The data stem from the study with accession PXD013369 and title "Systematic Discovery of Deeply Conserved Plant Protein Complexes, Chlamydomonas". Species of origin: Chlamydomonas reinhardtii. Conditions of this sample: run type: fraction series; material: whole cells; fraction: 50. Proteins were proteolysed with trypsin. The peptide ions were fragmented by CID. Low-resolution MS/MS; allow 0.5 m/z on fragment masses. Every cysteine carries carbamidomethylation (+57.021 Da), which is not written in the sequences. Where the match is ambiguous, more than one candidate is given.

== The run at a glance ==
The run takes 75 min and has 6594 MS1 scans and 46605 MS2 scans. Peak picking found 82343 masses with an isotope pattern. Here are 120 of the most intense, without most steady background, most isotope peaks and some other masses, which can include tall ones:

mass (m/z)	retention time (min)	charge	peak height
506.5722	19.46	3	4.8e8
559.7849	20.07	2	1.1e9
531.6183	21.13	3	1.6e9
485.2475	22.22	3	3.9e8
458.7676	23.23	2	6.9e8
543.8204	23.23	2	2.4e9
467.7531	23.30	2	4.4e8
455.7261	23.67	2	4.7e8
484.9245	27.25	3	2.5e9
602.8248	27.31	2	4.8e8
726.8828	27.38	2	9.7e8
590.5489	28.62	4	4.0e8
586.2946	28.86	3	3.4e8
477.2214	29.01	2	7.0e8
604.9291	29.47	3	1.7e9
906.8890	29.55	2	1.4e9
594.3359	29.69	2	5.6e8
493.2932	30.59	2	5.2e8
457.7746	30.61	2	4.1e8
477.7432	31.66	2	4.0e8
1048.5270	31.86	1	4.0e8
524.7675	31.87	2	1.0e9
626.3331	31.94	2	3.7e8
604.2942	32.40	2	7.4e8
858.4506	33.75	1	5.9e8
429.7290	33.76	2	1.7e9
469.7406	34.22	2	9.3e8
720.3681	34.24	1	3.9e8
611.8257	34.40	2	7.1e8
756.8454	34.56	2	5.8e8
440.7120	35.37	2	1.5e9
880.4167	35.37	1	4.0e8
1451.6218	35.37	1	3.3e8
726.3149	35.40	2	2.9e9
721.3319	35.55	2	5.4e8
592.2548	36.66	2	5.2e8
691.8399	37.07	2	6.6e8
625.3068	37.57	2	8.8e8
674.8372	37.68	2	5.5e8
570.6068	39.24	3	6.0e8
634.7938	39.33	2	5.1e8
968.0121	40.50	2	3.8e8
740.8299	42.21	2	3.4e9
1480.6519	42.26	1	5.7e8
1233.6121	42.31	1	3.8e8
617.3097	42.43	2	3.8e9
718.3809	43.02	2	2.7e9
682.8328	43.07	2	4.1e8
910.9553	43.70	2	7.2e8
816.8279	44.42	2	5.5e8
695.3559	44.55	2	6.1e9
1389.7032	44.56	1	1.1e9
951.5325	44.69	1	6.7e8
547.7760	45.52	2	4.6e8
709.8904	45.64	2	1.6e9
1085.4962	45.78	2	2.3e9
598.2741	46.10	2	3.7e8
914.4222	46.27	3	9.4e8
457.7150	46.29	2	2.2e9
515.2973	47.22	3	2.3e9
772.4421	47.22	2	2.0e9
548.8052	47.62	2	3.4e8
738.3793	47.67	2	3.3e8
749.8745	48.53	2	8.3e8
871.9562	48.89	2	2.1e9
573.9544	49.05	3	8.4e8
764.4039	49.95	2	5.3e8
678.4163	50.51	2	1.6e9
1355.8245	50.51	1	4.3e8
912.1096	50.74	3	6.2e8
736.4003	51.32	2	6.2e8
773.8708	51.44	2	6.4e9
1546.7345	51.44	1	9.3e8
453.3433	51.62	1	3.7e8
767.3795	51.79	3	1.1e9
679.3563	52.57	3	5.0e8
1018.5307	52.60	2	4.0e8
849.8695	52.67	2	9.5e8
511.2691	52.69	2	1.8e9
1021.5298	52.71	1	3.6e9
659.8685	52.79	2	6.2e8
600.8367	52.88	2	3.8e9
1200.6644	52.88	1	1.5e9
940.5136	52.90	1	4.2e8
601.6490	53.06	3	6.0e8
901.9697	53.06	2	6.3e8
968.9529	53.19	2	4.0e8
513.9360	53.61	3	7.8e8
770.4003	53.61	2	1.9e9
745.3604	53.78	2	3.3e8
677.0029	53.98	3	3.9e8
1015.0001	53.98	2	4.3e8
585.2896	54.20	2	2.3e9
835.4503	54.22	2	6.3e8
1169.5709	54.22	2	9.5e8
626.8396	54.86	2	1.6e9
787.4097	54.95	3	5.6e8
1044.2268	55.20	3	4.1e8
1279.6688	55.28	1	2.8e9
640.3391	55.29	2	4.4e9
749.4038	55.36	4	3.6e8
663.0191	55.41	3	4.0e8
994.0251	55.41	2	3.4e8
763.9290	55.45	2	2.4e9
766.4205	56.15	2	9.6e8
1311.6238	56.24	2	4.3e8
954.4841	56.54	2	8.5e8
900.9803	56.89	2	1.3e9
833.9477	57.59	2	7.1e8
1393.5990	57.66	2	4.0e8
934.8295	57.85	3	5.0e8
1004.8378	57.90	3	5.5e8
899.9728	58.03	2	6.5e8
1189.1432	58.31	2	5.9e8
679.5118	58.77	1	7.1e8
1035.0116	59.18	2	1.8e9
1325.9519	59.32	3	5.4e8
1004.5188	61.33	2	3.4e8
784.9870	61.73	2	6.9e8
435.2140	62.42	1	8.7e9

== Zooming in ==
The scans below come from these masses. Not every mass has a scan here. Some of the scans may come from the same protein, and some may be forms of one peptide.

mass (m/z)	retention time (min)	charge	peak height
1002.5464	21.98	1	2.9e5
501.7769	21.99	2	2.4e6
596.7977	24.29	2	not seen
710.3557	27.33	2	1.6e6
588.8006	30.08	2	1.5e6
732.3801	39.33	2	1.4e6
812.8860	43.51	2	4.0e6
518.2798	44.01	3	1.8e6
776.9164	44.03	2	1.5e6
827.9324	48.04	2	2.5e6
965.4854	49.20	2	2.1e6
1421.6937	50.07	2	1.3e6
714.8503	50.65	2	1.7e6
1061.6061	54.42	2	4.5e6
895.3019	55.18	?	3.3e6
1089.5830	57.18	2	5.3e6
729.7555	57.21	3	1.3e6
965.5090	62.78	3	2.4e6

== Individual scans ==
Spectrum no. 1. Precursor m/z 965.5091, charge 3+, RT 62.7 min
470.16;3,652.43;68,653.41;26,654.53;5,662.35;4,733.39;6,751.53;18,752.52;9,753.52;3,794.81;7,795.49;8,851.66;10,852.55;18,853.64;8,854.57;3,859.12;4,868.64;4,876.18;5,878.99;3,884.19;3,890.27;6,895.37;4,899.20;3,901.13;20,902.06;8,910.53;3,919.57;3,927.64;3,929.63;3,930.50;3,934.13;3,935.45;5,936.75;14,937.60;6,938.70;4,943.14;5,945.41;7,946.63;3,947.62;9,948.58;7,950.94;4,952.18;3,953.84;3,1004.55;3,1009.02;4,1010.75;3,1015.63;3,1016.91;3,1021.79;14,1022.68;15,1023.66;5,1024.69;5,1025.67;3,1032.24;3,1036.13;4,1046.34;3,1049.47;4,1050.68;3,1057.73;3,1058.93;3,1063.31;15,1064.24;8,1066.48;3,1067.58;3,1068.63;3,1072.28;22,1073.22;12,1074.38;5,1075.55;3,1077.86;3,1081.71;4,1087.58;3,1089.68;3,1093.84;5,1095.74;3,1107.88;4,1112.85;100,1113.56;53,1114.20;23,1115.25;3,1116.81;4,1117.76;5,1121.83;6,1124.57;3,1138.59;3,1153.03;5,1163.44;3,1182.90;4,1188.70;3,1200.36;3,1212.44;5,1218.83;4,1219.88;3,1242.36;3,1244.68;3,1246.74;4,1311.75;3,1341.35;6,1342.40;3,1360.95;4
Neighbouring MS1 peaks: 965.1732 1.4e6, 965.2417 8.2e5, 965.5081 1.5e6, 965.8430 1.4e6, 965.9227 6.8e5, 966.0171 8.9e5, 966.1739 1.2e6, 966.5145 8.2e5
Labelled peaks:
652.43  y6+
751.53  y7+ +V
852.55  y8+ +T
1022.68  y10+ +GL
1093.84  y11+ +A
851.66  b17++
901.13  b18++ +V
936.75  b19++ +A
1021.79  b21++ +GL
1072.28  b22++ +T
947.62  y9-H2O+
1063.31  b22-H2O++
1112.85  b23-H2O++
653.41  y6+ 13C
752.52  y7+ 13C
853.64  y8+ 13C
1023.66  y10+ 13C
Rank 1: SGDGAALDATCEQLQALVAGLTVPPALVR as its M+1 isotope (probable)

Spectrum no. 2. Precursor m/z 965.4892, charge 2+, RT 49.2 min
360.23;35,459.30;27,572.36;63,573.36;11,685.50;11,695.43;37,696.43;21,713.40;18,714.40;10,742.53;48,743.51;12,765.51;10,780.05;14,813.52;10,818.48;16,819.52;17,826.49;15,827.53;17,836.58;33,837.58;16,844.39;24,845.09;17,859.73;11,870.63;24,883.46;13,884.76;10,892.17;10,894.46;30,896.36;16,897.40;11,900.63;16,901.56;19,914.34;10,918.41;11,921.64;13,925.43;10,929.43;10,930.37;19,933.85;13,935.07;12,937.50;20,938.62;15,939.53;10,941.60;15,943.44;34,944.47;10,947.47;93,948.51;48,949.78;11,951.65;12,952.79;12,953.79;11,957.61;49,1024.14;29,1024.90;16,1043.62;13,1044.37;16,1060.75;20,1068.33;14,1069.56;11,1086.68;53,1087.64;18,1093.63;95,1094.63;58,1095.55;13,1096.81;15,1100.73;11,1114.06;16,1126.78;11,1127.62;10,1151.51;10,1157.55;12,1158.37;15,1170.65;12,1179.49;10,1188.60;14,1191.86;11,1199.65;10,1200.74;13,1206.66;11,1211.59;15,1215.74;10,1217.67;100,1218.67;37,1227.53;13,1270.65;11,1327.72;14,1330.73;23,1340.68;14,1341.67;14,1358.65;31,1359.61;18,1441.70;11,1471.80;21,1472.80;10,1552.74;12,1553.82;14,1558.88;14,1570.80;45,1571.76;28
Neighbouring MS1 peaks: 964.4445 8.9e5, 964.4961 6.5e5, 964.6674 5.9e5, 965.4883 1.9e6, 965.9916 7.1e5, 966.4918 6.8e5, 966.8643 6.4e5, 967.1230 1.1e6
Labelled peaks:
360.23  y3+ +ANR
459.30  y4+ +V
572.36  y5+ +L
685.50  y6+ +I
742.53  y7+ +G
870.63  y8+ +Q
957.61  y9+ +S
1086.68  y10+ +E
1217.67  y11+ +M
1330.73  y12+ +I
1558.88  y15+ +GGN
780.05  y15++
713.40  b7+
844.39  b8+ +M
1188.60  b11+ +ESQ
1358.65  b13+ +GI
1471.80  b14+ +L
1570.80  b15+ +V
1199.65  y11-H2O+
695.43  b7-H2O+
826.49  b8-H2O+
1227.53  b12-H2O+
1340.68  b13-H2O+
1341.67  b13-NH3+
1552.74  b15-H2O+
1553.82  b15-NH3+
573.36  y5+ 13C
714.40  b7+ 13C
743.51  y7+ 13C
1087.64  y10+ 13C
1218.67  y11+ 13C
1359.61  b13+ 13C
1472.80  b14+ 13C
1571.76  b15+ 13C
Rank 1: EIEGGNIMESQGILVANR (confident)

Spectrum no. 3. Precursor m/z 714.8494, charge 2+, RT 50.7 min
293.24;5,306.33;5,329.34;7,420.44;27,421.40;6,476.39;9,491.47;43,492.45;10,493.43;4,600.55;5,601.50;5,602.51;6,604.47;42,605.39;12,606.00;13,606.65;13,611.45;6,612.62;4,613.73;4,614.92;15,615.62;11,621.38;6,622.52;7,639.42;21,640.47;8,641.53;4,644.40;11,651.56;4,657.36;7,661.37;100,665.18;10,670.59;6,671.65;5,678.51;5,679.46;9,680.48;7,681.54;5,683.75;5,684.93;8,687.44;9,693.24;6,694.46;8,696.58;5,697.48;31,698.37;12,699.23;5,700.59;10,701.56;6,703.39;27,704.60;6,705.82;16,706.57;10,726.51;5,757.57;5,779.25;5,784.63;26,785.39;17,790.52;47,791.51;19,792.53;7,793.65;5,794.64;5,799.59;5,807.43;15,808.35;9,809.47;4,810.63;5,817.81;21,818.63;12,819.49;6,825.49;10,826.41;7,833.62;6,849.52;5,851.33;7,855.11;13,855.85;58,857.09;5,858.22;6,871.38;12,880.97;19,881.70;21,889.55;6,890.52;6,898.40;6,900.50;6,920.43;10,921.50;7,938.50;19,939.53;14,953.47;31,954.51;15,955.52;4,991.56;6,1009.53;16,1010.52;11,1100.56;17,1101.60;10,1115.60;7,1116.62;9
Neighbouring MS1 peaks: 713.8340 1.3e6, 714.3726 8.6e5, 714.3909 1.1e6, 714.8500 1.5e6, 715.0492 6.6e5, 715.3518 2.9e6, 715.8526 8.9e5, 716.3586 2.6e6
Labelled peaks:
306.33  y2+ +MR
420.44  y3+ +N
491.47  y4+ +A
604.47  y5+ +I
703.39  y6+ +V
790.52  y7+ +S
953.47  y8+ +Y
1100.56  y9+ +F
614.92  y10++ +Q
679.46  y11++ +E
329.34  b3+ +AEQ
476.39  b4+ +F
639.42  b5+ +Y
726.51  b6+ +S
825.49  b7+ +V
938.50  b8+ +I
1009.53  b9+ +A
621.38  b5-H2O+
807.43  b7-H2O+
920.43  b8-H2O+
991.56  b9-H2O+
611.45  a5+
705.82  p-H2O++
421.40  y3+ 13C
492.45  y4+ 13C
605.39  y5+ 13C
640.47  b5+ 13C
791.51  y7+ 13C
808.35  b7-H2O+ 13C
954.51  y8+ 13C
1010.52  b9+ 13C
1101.60  y9+ 13C
Rank 1: AEQFYSVIANMR (confident)

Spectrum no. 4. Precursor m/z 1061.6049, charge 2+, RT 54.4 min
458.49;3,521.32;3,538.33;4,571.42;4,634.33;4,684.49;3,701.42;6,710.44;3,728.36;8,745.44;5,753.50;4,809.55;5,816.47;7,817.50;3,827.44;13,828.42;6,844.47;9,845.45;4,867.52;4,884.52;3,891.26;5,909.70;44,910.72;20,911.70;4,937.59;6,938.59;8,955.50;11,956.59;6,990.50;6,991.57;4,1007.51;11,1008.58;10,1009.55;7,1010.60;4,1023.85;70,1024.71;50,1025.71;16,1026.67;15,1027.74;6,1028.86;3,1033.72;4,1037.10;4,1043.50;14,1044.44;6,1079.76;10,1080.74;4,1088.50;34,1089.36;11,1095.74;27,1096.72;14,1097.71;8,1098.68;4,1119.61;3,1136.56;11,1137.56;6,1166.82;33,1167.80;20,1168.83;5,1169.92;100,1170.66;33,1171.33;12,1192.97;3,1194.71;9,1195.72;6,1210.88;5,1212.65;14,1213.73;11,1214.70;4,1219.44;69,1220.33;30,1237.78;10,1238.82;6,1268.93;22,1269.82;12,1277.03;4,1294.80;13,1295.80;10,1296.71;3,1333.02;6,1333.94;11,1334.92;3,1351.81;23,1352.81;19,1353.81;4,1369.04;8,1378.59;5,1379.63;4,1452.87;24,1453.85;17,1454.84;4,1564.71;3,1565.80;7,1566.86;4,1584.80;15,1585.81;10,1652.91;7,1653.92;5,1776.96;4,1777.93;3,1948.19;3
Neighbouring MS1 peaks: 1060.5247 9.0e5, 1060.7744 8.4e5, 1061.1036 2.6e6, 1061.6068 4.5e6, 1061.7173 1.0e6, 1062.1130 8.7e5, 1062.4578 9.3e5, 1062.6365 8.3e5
Labelled peaks:
458.49  y4+
571.42  y5+ +L
684.49  y6+ +L
909.70  y8+ +PQ
1024.71  y9+ +D
1095.74  y10+ +A
1166.82  y11+ +A
1237.78  y12+ +A
1294.80  y13+ +G
1351.81  y14+ +G
1452.87  y15+ +T
1652.91  y17+ +SL
891.26  y18++ +Q
827.44  b8+
884.52  b9+ +G
955.50  b10+ +A
1026.67  b11+ +A
1097.71  b12+ +A
1212.65  b13+ +D
1776.96  b18+
538.33  b5-H2O+
753.50  b7-NH3+
809.55  b8-H2O+
867.52  b9-NH3+
937.59  b10-H2O+
938.59  b10-NH3+
1194.71  b13-H2O+
828.42  b8+ 13C
910.72  y8+ 13C
956.59  b10+ 13C
1025.71  y9+ 13C
1027.74  b11+ 13C
1096.72  y10+ 13C
1098.68  b12+ 13C
1167.80  y11+ 13C
1213.73  b13+ 13C
1238.82  y12+ 13C
1295.80  y13+ 13C
1352.81  y14+ 13C
1453.85  y15+ 13C
1653.92  y17+ 13C
1777.93  b18+ 13C
Rank 1: QLVQSLTGGAAADPQLLLAVR as its M+1 isotope (confident)

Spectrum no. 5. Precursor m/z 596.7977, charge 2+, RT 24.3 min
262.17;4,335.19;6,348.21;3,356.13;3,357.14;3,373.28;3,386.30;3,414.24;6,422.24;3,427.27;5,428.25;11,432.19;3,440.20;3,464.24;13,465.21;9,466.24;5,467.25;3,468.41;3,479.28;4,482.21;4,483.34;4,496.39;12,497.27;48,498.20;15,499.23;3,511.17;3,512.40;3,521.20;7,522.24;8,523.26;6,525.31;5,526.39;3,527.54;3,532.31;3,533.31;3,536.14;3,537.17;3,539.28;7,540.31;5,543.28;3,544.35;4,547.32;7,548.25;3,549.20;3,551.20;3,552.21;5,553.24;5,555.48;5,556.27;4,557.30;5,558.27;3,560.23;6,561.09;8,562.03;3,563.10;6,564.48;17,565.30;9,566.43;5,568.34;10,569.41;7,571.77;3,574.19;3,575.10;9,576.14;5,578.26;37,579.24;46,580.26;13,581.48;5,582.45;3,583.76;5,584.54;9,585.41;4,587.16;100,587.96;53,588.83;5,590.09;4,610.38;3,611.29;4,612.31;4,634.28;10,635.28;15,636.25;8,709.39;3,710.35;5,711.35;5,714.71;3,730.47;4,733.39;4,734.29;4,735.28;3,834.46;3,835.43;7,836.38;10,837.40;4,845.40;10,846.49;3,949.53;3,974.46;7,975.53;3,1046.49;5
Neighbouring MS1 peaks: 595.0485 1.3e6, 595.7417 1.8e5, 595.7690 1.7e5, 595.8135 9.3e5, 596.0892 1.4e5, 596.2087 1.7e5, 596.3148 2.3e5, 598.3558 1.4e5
Labelled peaks:
373.28  y3+ +LLK
730.47  y6+ +TQQ
845.40  y7+ +D
974.46  y8+ +E
348.21  b3+ +M(+15.99)AE
1046.49  b9+
846.49  y7+ 13C
975.53  y8+ 13C
Rank 1: M(+15.99)AEDTQQLLK (probable)

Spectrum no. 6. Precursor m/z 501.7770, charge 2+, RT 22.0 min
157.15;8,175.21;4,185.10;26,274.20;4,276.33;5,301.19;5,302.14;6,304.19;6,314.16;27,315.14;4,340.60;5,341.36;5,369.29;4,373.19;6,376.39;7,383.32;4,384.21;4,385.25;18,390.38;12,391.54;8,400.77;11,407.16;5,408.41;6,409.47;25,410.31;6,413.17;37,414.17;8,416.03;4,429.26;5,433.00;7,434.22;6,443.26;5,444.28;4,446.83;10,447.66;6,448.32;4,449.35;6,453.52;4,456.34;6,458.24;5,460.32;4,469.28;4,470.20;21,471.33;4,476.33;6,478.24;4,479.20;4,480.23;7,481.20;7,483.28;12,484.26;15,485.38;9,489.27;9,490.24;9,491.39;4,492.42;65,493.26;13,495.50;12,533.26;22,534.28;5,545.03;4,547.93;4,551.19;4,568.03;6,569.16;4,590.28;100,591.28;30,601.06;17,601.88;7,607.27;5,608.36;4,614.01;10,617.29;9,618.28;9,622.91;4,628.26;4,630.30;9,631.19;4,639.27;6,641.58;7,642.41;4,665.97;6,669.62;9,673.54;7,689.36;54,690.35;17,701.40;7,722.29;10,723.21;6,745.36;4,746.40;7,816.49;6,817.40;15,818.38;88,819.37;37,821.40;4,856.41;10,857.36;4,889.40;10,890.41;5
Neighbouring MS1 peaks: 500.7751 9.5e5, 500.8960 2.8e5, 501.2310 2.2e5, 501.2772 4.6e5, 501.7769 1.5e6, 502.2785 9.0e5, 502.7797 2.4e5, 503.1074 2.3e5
Labelled peaks:
476.33  y4+
533.26  y5+ +G
590.28  y6+ +G
689.36  y7+ +V
818.38  y8+ +E
889.40  y9+ +A
185.10  b2+ +LA
314.16  b3+ +E
413.17  b4+ +V
470.20  b5+ +G
856.41  b9+
458.24  y4-H2O+
157.15  a2+
385.25  a4+
492.42  p-H2O++
414.17  b4+ 13C
471.33  b5+ 13C
534.28  y5+ 13C
591.28  y6+ 13C
690.35  y7+ 13C
819.37  y8+ 13C
857.36  b9+ 13C
890.41  y9+ 13C
Rank 1: LAEVGGSIEK (confident)

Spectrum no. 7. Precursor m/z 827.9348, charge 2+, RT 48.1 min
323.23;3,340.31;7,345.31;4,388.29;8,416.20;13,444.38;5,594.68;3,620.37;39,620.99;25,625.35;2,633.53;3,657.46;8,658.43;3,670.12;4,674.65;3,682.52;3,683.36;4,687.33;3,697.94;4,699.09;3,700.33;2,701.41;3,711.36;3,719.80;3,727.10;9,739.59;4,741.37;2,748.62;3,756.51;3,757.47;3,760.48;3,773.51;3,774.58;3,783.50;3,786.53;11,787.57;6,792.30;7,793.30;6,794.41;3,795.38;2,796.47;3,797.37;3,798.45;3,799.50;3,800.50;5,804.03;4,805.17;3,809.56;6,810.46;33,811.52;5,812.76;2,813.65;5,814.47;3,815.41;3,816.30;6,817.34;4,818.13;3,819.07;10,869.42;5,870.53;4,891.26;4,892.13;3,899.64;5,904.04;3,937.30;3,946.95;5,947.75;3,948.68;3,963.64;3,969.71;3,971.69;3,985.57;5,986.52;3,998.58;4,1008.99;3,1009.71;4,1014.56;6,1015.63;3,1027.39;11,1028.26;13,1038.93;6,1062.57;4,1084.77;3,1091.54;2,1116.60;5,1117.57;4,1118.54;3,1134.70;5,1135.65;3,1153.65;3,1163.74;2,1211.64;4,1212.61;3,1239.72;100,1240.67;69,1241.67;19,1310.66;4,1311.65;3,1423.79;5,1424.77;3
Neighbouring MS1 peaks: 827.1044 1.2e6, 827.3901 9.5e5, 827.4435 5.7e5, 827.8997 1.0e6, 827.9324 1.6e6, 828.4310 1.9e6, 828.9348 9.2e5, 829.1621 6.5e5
Labelled peaks:
345.31  y3+ +LGR
444.38  y4+ +V
657.46  y7+ +GGV
786.53  y8+ +E
899.64  y9+ +I
1014.56  y10+ +D
1239.72  y12+ +PQ
620.37  y12++
727.10  y15++ +GGV
416.20  b5+
869.42  b9+
998.58  b10+ +E
1211.64  b13+ +GGV
1310.66  b14+ +V
1423.79  b15+ +L
388.29  a5+
819.07  p-H2O++
658.43  y7+ 13C
787.57  y8+ 13C
870.53  b9+ 13C
1015.63  y10+ 13C
1212.61  b13+ 13C
1240.67  y12+ 13C
1311.65  b14+ 13C
1424.77  b15+ 13C
Rank 1: AMGGVPQDIEGGVVLGR (confident)

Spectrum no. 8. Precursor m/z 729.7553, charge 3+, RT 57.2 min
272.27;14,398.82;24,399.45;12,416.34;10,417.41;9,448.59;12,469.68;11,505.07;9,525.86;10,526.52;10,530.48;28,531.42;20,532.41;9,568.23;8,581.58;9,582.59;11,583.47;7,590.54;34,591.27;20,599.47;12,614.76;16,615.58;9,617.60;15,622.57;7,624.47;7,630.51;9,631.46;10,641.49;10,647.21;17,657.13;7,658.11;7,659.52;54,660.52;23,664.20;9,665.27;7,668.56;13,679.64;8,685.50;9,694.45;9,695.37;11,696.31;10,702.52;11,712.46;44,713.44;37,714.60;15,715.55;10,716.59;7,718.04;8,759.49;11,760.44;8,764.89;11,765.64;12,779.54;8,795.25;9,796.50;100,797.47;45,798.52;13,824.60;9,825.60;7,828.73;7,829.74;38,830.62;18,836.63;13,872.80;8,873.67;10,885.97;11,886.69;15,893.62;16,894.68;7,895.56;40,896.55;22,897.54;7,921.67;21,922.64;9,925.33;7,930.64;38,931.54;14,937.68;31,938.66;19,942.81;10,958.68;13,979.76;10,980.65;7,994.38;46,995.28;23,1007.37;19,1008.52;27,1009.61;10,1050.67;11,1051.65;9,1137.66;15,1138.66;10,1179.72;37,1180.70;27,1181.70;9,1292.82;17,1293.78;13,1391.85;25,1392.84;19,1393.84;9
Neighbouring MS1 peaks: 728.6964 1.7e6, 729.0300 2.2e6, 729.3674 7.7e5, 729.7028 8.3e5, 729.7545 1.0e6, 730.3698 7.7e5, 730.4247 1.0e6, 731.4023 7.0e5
Labelled peaks:
530.48  y4+
659.52  y5+ +E
796.50  y6+ +H
895.56  y7+ +V
1008.52  y8+ +I
1137.66  y9+ +E
795.25  y13++
994.38  y16++ +LER
599.47  b5+
824.60  b7+ +PQ
525.86  b9++ +LL
1179.72  b10+ +E
590.54  b10++
1292.82  b11+ +I
647.21  b11++
1391.85  b12+ +V
829.74  b14++ +HE
942.81  b16++ +LI
1007.37  b17++ +E
937.68  b8+ or y15++
1050.67  b9+ or y17++
660.52  y5+ 13C
797.47  y6+ 13C
896.55  y7+ 13C
1009.61  y8+ 13C
1138.66  y9+ 13C
1180.70  b10+ 13C
1293.78  b11+ 13C
1392.84  b12+ 13C
Rank 1: SLLERPQLLEIVHELIER (confident)

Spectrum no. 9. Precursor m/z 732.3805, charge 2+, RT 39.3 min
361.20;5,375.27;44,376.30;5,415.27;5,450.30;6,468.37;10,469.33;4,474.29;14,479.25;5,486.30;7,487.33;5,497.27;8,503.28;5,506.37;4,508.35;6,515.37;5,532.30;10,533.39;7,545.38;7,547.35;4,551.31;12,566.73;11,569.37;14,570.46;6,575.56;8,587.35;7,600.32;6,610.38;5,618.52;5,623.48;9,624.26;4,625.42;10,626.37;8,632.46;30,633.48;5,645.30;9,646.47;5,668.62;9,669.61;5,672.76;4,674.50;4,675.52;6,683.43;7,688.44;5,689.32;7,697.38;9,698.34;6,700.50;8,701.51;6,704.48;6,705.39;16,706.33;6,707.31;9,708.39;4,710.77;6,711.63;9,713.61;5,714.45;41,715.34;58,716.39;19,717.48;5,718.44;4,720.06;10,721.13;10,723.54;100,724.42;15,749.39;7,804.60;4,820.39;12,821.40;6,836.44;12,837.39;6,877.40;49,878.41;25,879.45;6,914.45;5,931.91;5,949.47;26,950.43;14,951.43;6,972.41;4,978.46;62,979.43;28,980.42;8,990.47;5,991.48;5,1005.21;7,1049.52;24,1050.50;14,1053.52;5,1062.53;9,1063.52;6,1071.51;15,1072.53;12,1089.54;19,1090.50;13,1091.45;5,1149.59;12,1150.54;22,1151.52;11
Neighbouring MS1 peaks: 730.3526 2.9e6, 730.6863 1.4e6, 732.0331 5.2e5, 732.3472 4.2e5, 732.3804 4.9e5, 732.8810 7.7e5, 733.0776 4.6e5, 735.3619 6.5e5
Labelled peaks:
375.27  y3+ +SLR
474.29  y4+ +V
545.38  y5+ +A
705.39  y6+ +C
820.39  y7+ +D
877.40  y8+ +G
978.46  y9+ +T
1049.52  y10+ +A
1150.54  y11+ +T
632.46  y12++ +L
415.27  b4+
486.30  b5+ +A
587.35  b6+ +T
990.47  b10+
1089.54  b11+ +V
468.37  b5-H2O+
569.37  b6-H2O+
972.41  b10-H2O+
1071.51  b11-H2O+
723.54  p-H2O++
376.30  y3+ 13C
469.33  b5-H2O+ 13C
570.46  b6-H2O+ 13C
706.33  y6+ 13C
821.40  y7+ 13C
878.41  y8+ 13C
979.43  y9+ 13C
1050.50  y10+ 13C
1072.53  b11-H2O+ 13C
1090.50  b11+ 13C
1151.52  y11+ 13C
Rank 1: VTLTATGDCAVSLR (confident)

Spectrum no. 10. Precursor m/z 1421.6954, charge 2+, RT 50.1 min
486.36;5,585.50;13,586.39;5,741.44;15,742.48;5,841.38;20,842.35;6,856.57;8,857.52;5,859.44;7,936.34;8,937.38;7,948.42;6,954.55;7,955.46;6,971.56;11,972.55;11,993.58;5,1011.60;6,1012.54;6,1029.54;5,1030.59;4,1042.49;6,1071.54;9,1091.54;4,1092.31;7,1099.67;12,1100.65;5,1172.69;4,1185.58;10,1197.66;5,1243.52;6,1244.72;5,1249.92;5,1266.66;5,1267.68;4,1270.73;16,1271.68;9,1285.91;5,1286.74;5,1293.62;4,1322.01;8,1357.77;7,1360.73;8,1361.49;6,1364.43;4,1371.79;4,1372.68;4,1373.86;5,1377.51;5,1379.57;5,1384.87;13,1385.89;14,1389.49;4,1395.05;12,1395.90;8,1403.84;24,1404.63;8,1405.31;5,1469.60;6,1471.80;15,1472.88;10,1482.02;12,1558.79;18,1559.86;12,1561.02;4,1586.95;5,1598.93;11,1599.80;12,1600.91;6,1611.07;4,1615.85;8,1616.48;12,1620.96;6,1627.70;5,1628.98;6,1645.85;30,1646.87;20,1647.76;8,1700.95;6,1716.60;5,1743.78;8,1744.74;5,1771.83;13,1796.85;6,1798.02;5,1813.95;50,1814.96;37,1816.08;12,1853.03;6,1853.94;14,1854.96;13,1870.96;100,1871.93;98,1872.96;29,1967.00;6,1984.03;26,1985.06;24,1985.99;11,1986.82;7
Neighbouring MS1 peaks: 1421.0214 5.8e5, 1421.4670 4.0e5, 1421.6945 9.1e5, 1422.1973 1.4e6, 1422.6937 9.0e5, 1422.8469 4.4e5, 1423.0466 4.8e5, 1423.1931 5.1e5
Labelled peaks:
486.36  y4+
585.50  y5+ +V
741.44  y7+ +GV
856.57  y8+ +D
971.56  y9+ +D
1042.49  y10+ +A
1099.67  y11+ +G
1270.73  y13+ +GN
1384.87  y14+ +N
1471.80  y15+ +S
1558.79  y16+ +S
1645.85  y17+ +S
1813.95  y19+ +PA
1870.96  y20+ +G
936.34  y20++
1984.03  y21+ +L
859.44  b9+
972.55  b10+ +L
1029.54  b11+ +G
1197.66  b13+ +PA
1371.79  b15+ +SS
1743.78  b19+
1796.85  y19-NH3+
1853.03  y20-H2O+
1967.00  y21-NH3+
841.38  b9-H2O+
1011.60  b11-H2O+
1266.66  b14-H2O+
1853.94  y20-NH3+ or b21-H2O+
586.39  y5+ 13C
742.48  y7+ 13C
857.52  y8+ 13C
1100.65  y11+ 13C
1271.68  y13+ 13C
1372.68  b15+ 13C
1385.89  y14+ 13C
1472.88  y15+ 13C
1559.86  y16+ 13C
1646.87  y17+ 13C
1744.74  b19+ 13C
1798.02  y19-NH3+ 13C
1814.96  y19+ 13C
1985.06  y21+ 13C
Rank 1: EAASLDSNALGPASSSNGNGADDGVVLVVR (confident)

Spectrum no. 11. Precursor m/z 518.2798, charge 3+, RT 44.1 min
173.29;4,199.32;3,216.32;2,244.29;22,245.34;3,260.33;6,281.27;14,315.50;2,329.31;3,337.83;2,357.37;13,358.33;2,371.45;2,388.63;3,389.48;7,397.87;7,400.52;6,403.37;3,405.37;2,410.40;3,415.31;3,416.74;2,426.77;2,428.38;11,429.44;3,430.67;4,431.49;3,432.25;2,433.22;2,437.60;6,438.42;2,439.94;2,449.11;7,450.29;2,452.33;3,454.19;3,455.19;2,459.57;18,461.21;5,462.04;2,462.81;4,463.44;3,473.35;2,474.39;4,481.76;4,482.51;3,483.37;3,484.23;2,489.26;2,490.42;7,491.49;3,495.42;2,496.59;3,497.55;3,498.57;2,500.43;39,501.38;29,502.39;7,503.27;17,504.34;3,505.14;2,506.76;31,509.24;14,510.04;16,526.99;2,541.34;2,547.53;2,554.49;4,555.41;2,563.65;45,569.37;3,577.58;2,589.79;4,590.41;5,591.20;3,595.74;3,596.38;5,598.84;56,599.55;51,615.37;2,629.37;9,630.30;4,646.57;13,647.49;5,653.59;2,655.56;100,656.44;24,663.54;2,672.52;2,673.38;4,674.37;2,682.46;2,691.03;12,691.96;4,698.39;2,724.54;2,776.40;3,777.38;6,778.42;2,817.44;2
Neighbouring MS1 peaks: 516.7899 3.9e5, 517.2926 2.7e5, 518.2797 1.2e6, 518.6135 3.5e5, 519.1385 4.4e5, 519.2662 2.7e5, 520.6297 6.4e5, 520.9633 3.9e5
Labelled peaks:
629.37  y5+
506.76  y8++ +HVF
563.65  y9++ +L
598.84  y10++ +A
691.03  y12++ +AL
173.29  b2+ +DG
357.37  b4+ +AL
428.38  b5+ +A
244.29  y2+ or b3+
646.57  b12-H2O++ or y11-H2O++
655.56  y11++ or b12++
358.33  b4+ 13C
429.44  b5+ 13C
630.30  y5+ 13C
Rank 1: DGALALHVFQTRPQ (confident)

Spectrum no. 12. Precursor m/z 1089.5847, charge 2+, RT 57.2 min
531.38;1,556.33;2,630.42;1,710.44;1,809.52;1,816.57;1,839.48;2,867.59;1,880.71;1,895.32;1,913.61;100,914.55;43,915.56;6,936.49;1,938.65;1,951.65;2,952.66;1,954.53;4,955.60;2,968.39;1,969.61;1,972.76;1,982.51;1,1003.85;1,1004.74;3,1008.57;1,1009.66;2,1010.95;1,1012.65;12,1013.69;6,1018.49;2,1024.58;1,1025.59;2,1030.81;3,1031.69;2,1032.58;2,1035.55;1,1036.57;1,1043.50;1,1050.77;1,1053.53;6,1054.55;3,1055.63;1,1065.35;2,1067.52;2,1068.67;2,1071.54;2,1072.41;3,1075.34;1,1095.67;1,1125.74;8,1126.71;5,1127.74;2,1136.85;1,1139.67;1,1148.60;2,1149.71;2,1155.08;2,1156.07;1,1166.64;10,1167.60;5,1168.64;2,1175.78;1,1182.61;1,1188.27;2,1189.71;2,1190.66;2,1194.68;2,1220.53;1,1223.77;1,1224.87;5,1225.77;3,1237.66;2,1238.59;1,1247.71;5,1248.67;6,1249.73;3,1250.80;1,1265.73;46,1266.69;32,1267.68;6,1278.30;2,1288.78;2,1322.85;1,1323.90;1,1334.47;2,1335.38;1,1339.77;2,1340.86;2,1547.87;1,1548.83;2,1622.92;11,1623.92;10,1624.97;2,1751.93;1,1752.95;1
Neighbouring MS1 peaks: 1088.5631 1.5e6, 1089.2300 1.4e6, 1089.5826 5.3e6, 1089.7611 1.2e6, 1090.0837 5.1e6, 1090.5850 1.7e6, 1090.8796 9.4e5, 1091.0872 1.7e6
Labelled peaks:
913.61  y9+
1012.65  y10+ +V
1125.74  y11+ +L
1224.87  y12+ +V
1339.77  y13+ +D
1622.92  y15+ +PW
1004.74  y19++
954.53  b9+
1053.53  b10+ +V
1166.64  b11+ +L
1265.73  b12+ +V
1148.60  b11-H2O+
1247.71  b12-H2O+
1248.67  b12-NH3+
914.55  y9+ 13C
955.60  b9+ 13C
1013.69  y10+ 13C
1054.55  b10+ 13C
1126.71  y11+ 13C
1167.60  b11+ 13C
1225.77  y12+ 13C
1249.73  b12-NH3+ 13C
1266.69  b12+ 13C
1340.86  y13+ 13C
1623.92  y15+ 13C
Rank 1: VAAGQEPWDVLVPGEVSGVLR (confident)

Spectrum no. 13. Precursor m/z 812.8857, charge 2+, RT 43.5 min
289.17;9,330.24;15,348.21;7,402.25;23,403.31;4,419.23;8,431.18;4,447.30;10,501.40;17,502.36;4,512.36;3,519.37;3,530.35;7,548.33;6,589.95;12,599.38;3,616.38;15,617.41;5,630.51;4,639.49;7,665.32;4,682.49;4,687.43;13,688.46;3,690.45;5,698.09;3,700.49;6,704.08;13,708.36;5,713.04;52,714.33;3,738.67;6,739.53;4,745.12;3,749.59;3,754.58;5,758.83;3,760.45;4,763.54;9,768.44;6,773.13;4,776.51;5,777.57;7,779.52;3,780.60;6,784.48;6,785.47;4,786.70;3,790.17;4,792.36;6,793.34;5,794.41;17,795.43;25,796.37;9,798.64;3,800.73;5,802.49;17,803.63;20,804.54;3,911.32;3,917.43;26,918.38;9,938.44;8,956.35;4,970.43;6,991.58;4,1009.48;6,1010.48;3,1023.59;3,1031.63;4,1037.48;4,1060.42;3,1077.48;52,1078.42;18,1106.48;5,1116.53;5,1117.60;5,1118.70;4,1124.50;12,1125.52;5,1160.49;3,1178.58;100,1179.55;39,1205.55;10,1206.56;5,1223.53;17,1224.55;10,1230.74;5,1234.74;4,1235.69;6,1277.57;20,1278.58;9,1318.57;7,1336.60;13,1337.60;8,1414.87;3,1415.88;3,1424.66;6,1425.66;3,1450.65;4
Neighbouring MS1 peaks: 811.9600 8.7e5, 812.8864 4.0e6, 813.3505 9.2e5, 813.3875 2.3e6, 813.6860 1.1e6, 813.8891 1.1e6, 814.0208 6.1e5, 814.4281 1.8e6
Labelled peaks:
289.17  y2+ +NR
402.25  y3+ +I
501.40  y4+ +V
616.38  y5+ +D
687.43  y6+ +A
802.49  y7+ +D
917.43  y8+ +D
1077.48  y9+ +C
1178.58  y10+ +T
589.95  y10++
1277.57  y11+ +V
1424.66  y12+ +F
713.04  y12++
763.54  y13++ +T
348.21  b3+ +VTF
447.30  b4+ +V
548.33  b5+ +T
708.36  b6+ +C
938.44  b8+ +DD
1009.48  b9+ +A
1124.50  b10+ +D
1223.53  b11+ +V
1336.60  b12+ +I
1450.65  b13+ +N
599.38  y5-NH3+
784.48  y7-H2O+
1060.42  y9-NH3+
1160.49  y10-H2O+
704.08  y12-H2O++
330.24  b3-H2O+
530.35  b5-H2O+
690.45  b6-H2O+
1106.48  b10-H2O+
1205.55  b11-H2O+
1318.57  b12-H2O+
419.23  a4+
795.43  a7+
403.31  y3+ 13C
502.36  y4+ 13C
617.41  y5+ 13C
688.46  y6+ 13C
918.38  y8+ 13C
1010.48  b9+ 13C
1078.42  y9+ 13C
1125.52  b10+ 13C
1179.55  y10+ 13C
1206.56  b11-H2O+ 13C
1224.55  b11+ 13C
1278.58  y11+ 13C
1337.60  b12+ 13C
1425.66  y12+ 13C
Rank 1: VTFVTCDDADVINR (confident)

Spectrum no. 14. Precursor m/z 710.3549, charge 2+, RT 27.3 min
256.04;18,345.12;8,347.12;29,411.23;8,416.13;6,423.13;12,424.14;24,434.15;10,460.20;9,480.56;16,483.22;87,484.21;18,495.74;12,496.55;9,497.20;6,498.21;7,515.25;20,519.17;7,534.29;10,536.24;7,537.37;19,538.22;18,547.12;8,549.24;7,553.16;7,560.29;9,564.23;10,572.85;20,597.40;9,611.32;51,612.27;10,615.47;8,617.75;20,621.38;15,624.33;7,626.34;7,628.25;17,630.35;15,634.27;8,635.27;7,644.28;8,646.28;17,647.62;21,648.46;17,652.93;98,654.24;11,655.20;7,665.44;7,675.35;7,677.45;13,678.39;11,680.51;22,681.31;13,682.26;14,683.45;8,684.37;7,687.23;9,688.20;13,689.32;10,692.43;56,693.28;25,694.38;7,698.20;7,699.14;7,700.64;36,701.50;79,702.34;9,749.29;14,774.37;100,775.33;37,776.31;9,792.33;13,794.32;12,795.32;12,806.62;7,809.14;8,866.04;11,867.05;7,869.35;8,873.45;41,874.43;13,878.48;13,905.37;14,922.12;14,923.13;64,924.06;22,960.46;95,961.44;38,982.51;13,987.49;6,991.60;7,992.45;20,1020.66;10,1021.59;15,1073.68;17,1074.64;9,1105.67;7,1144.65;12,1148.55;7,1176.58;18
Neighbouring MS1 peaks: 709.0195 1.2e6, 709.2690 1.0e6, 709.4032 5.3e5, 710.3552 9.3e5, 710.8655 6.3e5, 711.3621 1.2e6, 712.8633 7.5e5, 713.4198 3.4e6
Labelled peaks:
483.22  y4+
611.32  y5+ +K
774.37  y6+ +Y
873.45  y7+ +V
960.46  y8+ +S
1073.68  y9+ +L
537.37  y9++
1144.65  y10+ +A
572.85  y10++
652.93  y11++ +C
347.12  b3+ +DCA
460.20  b4+ +L
547.12  b5+ +S
646.28  b6+ +V
1148.55  b10+
628.25  b6-H2O+
519.17  a5+
701.50  p-H2O++
484.21  y4+ 13C
612.27  y5+ 13C
775.33  y6+ 13C
874.43  y7+ 13C
961.44  y8+ 13C
1074.64  y9+ 13C
Rank 1: DCALSVYKPNPR (confident)

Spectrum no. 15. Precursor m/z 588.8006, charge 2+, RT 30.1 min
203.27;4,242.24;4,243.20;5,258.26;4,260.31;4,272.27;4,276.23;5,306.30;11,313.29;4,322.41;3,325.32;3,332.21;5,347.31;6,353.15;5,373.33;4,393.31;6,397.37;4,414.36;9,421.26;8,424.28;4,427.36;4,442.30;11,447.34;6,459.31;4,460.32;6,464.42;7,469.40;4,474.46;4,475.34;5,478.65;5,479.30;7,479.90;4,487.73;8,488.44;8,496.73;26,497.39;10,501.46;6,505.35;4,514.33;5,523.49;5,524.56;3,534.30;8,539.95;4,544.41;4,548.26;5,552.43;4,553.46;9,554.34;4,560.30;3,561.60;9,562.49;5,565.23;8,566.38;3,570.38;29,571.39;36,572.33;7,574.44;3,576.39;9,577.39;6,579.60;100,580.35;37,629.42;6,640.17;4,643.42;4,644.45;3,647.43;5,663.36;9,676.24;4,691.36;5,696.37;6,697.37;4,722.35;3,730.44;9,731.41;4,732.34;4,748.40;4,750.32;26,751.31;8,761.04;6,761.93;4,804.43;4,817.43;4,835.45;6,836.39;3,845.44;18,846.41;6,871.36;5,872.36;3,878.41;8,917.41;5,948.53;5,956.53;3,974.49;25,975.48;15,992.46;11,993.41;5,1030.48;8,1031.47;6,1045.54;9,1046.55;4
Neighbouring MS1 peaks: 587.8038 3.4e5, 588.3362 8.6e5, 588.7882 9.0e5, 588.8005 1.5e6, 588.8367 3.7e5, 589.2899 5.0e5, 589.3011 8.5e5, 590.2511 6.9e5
Against scan 5, this peptide measures about 15.99 Da lighter. The peaks in common include scan 5's y3+, y6+, y7+ and y8+. Shifted by that mass: that scan's b3+ to 332.21, b9+ to 1030.48.
Labelled peaks:
260.31  y2+ +LK
373.33  y3+ +L
501.46  y4+ +Q
629.42  y5+ +Q
730.44  y6+ +T
845.44  y7+ +D
974.49  y8+ +E
1045.54  y9+ +A
332.21  b3+ +MAE
548.26  b5+ +DT
676.24  b6+ +Q
917.41  b8+ +QL
1030.48  b9+ +L
243.20  y2-NH3+
414.36  y7-H2O++
956.53  y8-H2O+
579.60  p-H2O++
731.41  y6+ 13C
846.41  y7+ 13C
975.48  y8+ 13C
1031.47  b9+ 13C
1046.55  y9+ 13C
Rank 1: MAEDTQQLLK (confident)

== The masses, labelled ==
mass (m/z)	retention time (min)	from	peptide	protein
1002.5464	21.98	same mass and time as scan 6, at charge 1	LAEVGGSIEK	CBM20 domain-containing protein (A0A2K3CQ83)
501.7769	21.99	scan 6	LAEVGGSIEK	CBM20 domain-containing protein (A0A2K3CQ83)
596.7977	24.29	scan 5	M(+15.99)AEDTQQLLK	ATP phosphoribosyltransferase (A0A2K3DFM2)
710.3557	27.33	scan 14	DCALSVYKPNPR	ATP phosphoribosyltransferase (A0A2K3DFM2)
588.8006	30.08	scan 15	MAEDTQQLLK	ATP phosphoribosyltransferase (A0A2K3DFM2)
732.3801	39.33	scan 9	VTLTATGDCAVSLR	CBM20 domain-containing protein (A0A2K3CQ83)
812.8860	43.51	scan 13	VTFVTCDDADVINR	CBM20 domain-containing protein (A0A2K3CQ83)
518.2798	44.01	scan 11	DGALALHVFQTRPQ	CBM20 domain-containing protein (A0A2K3CQ83)
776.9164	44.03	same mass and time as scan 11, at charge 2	DGALALHVFQTRPQ	CBM20 domain-containing protein (A0A2K3CQ83)
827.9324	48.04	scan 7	AMGGVPQDIEGGVVLGR	CBM20 domain-containing protein (A0A2K3CQ83)
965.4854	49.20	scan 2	EIEGGNIMESQGILVANR	ATP phosphoribosyltransferase (A0A2K3DFM2)
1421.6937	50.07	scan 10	EAASLDSNALGPASSSNGNGADDGVVLVVR	CBM20 domain-containing protein (A0A2K3CQ83)
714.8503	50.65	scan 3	AEQFYSVIANMR	ATP phosphoribosyltransferase (A0A2K3DFM2)
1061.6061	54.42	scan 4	QLVQSLTGGAAADPQLLLAVR as its M+1 isotope	CBM20 domain-containing protein (A0A2K3CQ83)
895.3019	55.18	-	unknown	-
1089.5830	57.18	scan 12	VAAGQEPWDVLVPGEVSGVLR	CBM20 domain-containing protein (A0A2K3CQ83)
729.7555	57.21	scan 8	SLLERPQLLEIVHELIER	ATP phosphoribosyltransferase (A0A2K3DFM2)
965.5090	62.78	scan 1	SGDGAALDATCEQLQALVAGLTVPPALVR as its M+1 isotope	CBM20 domain-containing protein (A0A2K3CQ83)

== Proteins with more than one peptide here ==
- Scans 1, 4, 6, 7, 9, 10, 11, 12 and 13: 9 peptides of CBM20 domain-containing protein (CHLRE_17g719900v5, A0A2K3CQ83). These scans cover residues 703-753, 792-805, 815-828, 950-999 and 1204-1244 of its 1244 residues.
- Scans 2, 3, 5, 8, 14 and 15: 5 peptides of ATP phosphoribosyltransferase (CHLRE_09g410650v5, A0A2K3DFM2). These scans cover residues 90-111, 267-284, 286-303 and 310-321 of its 431 residues.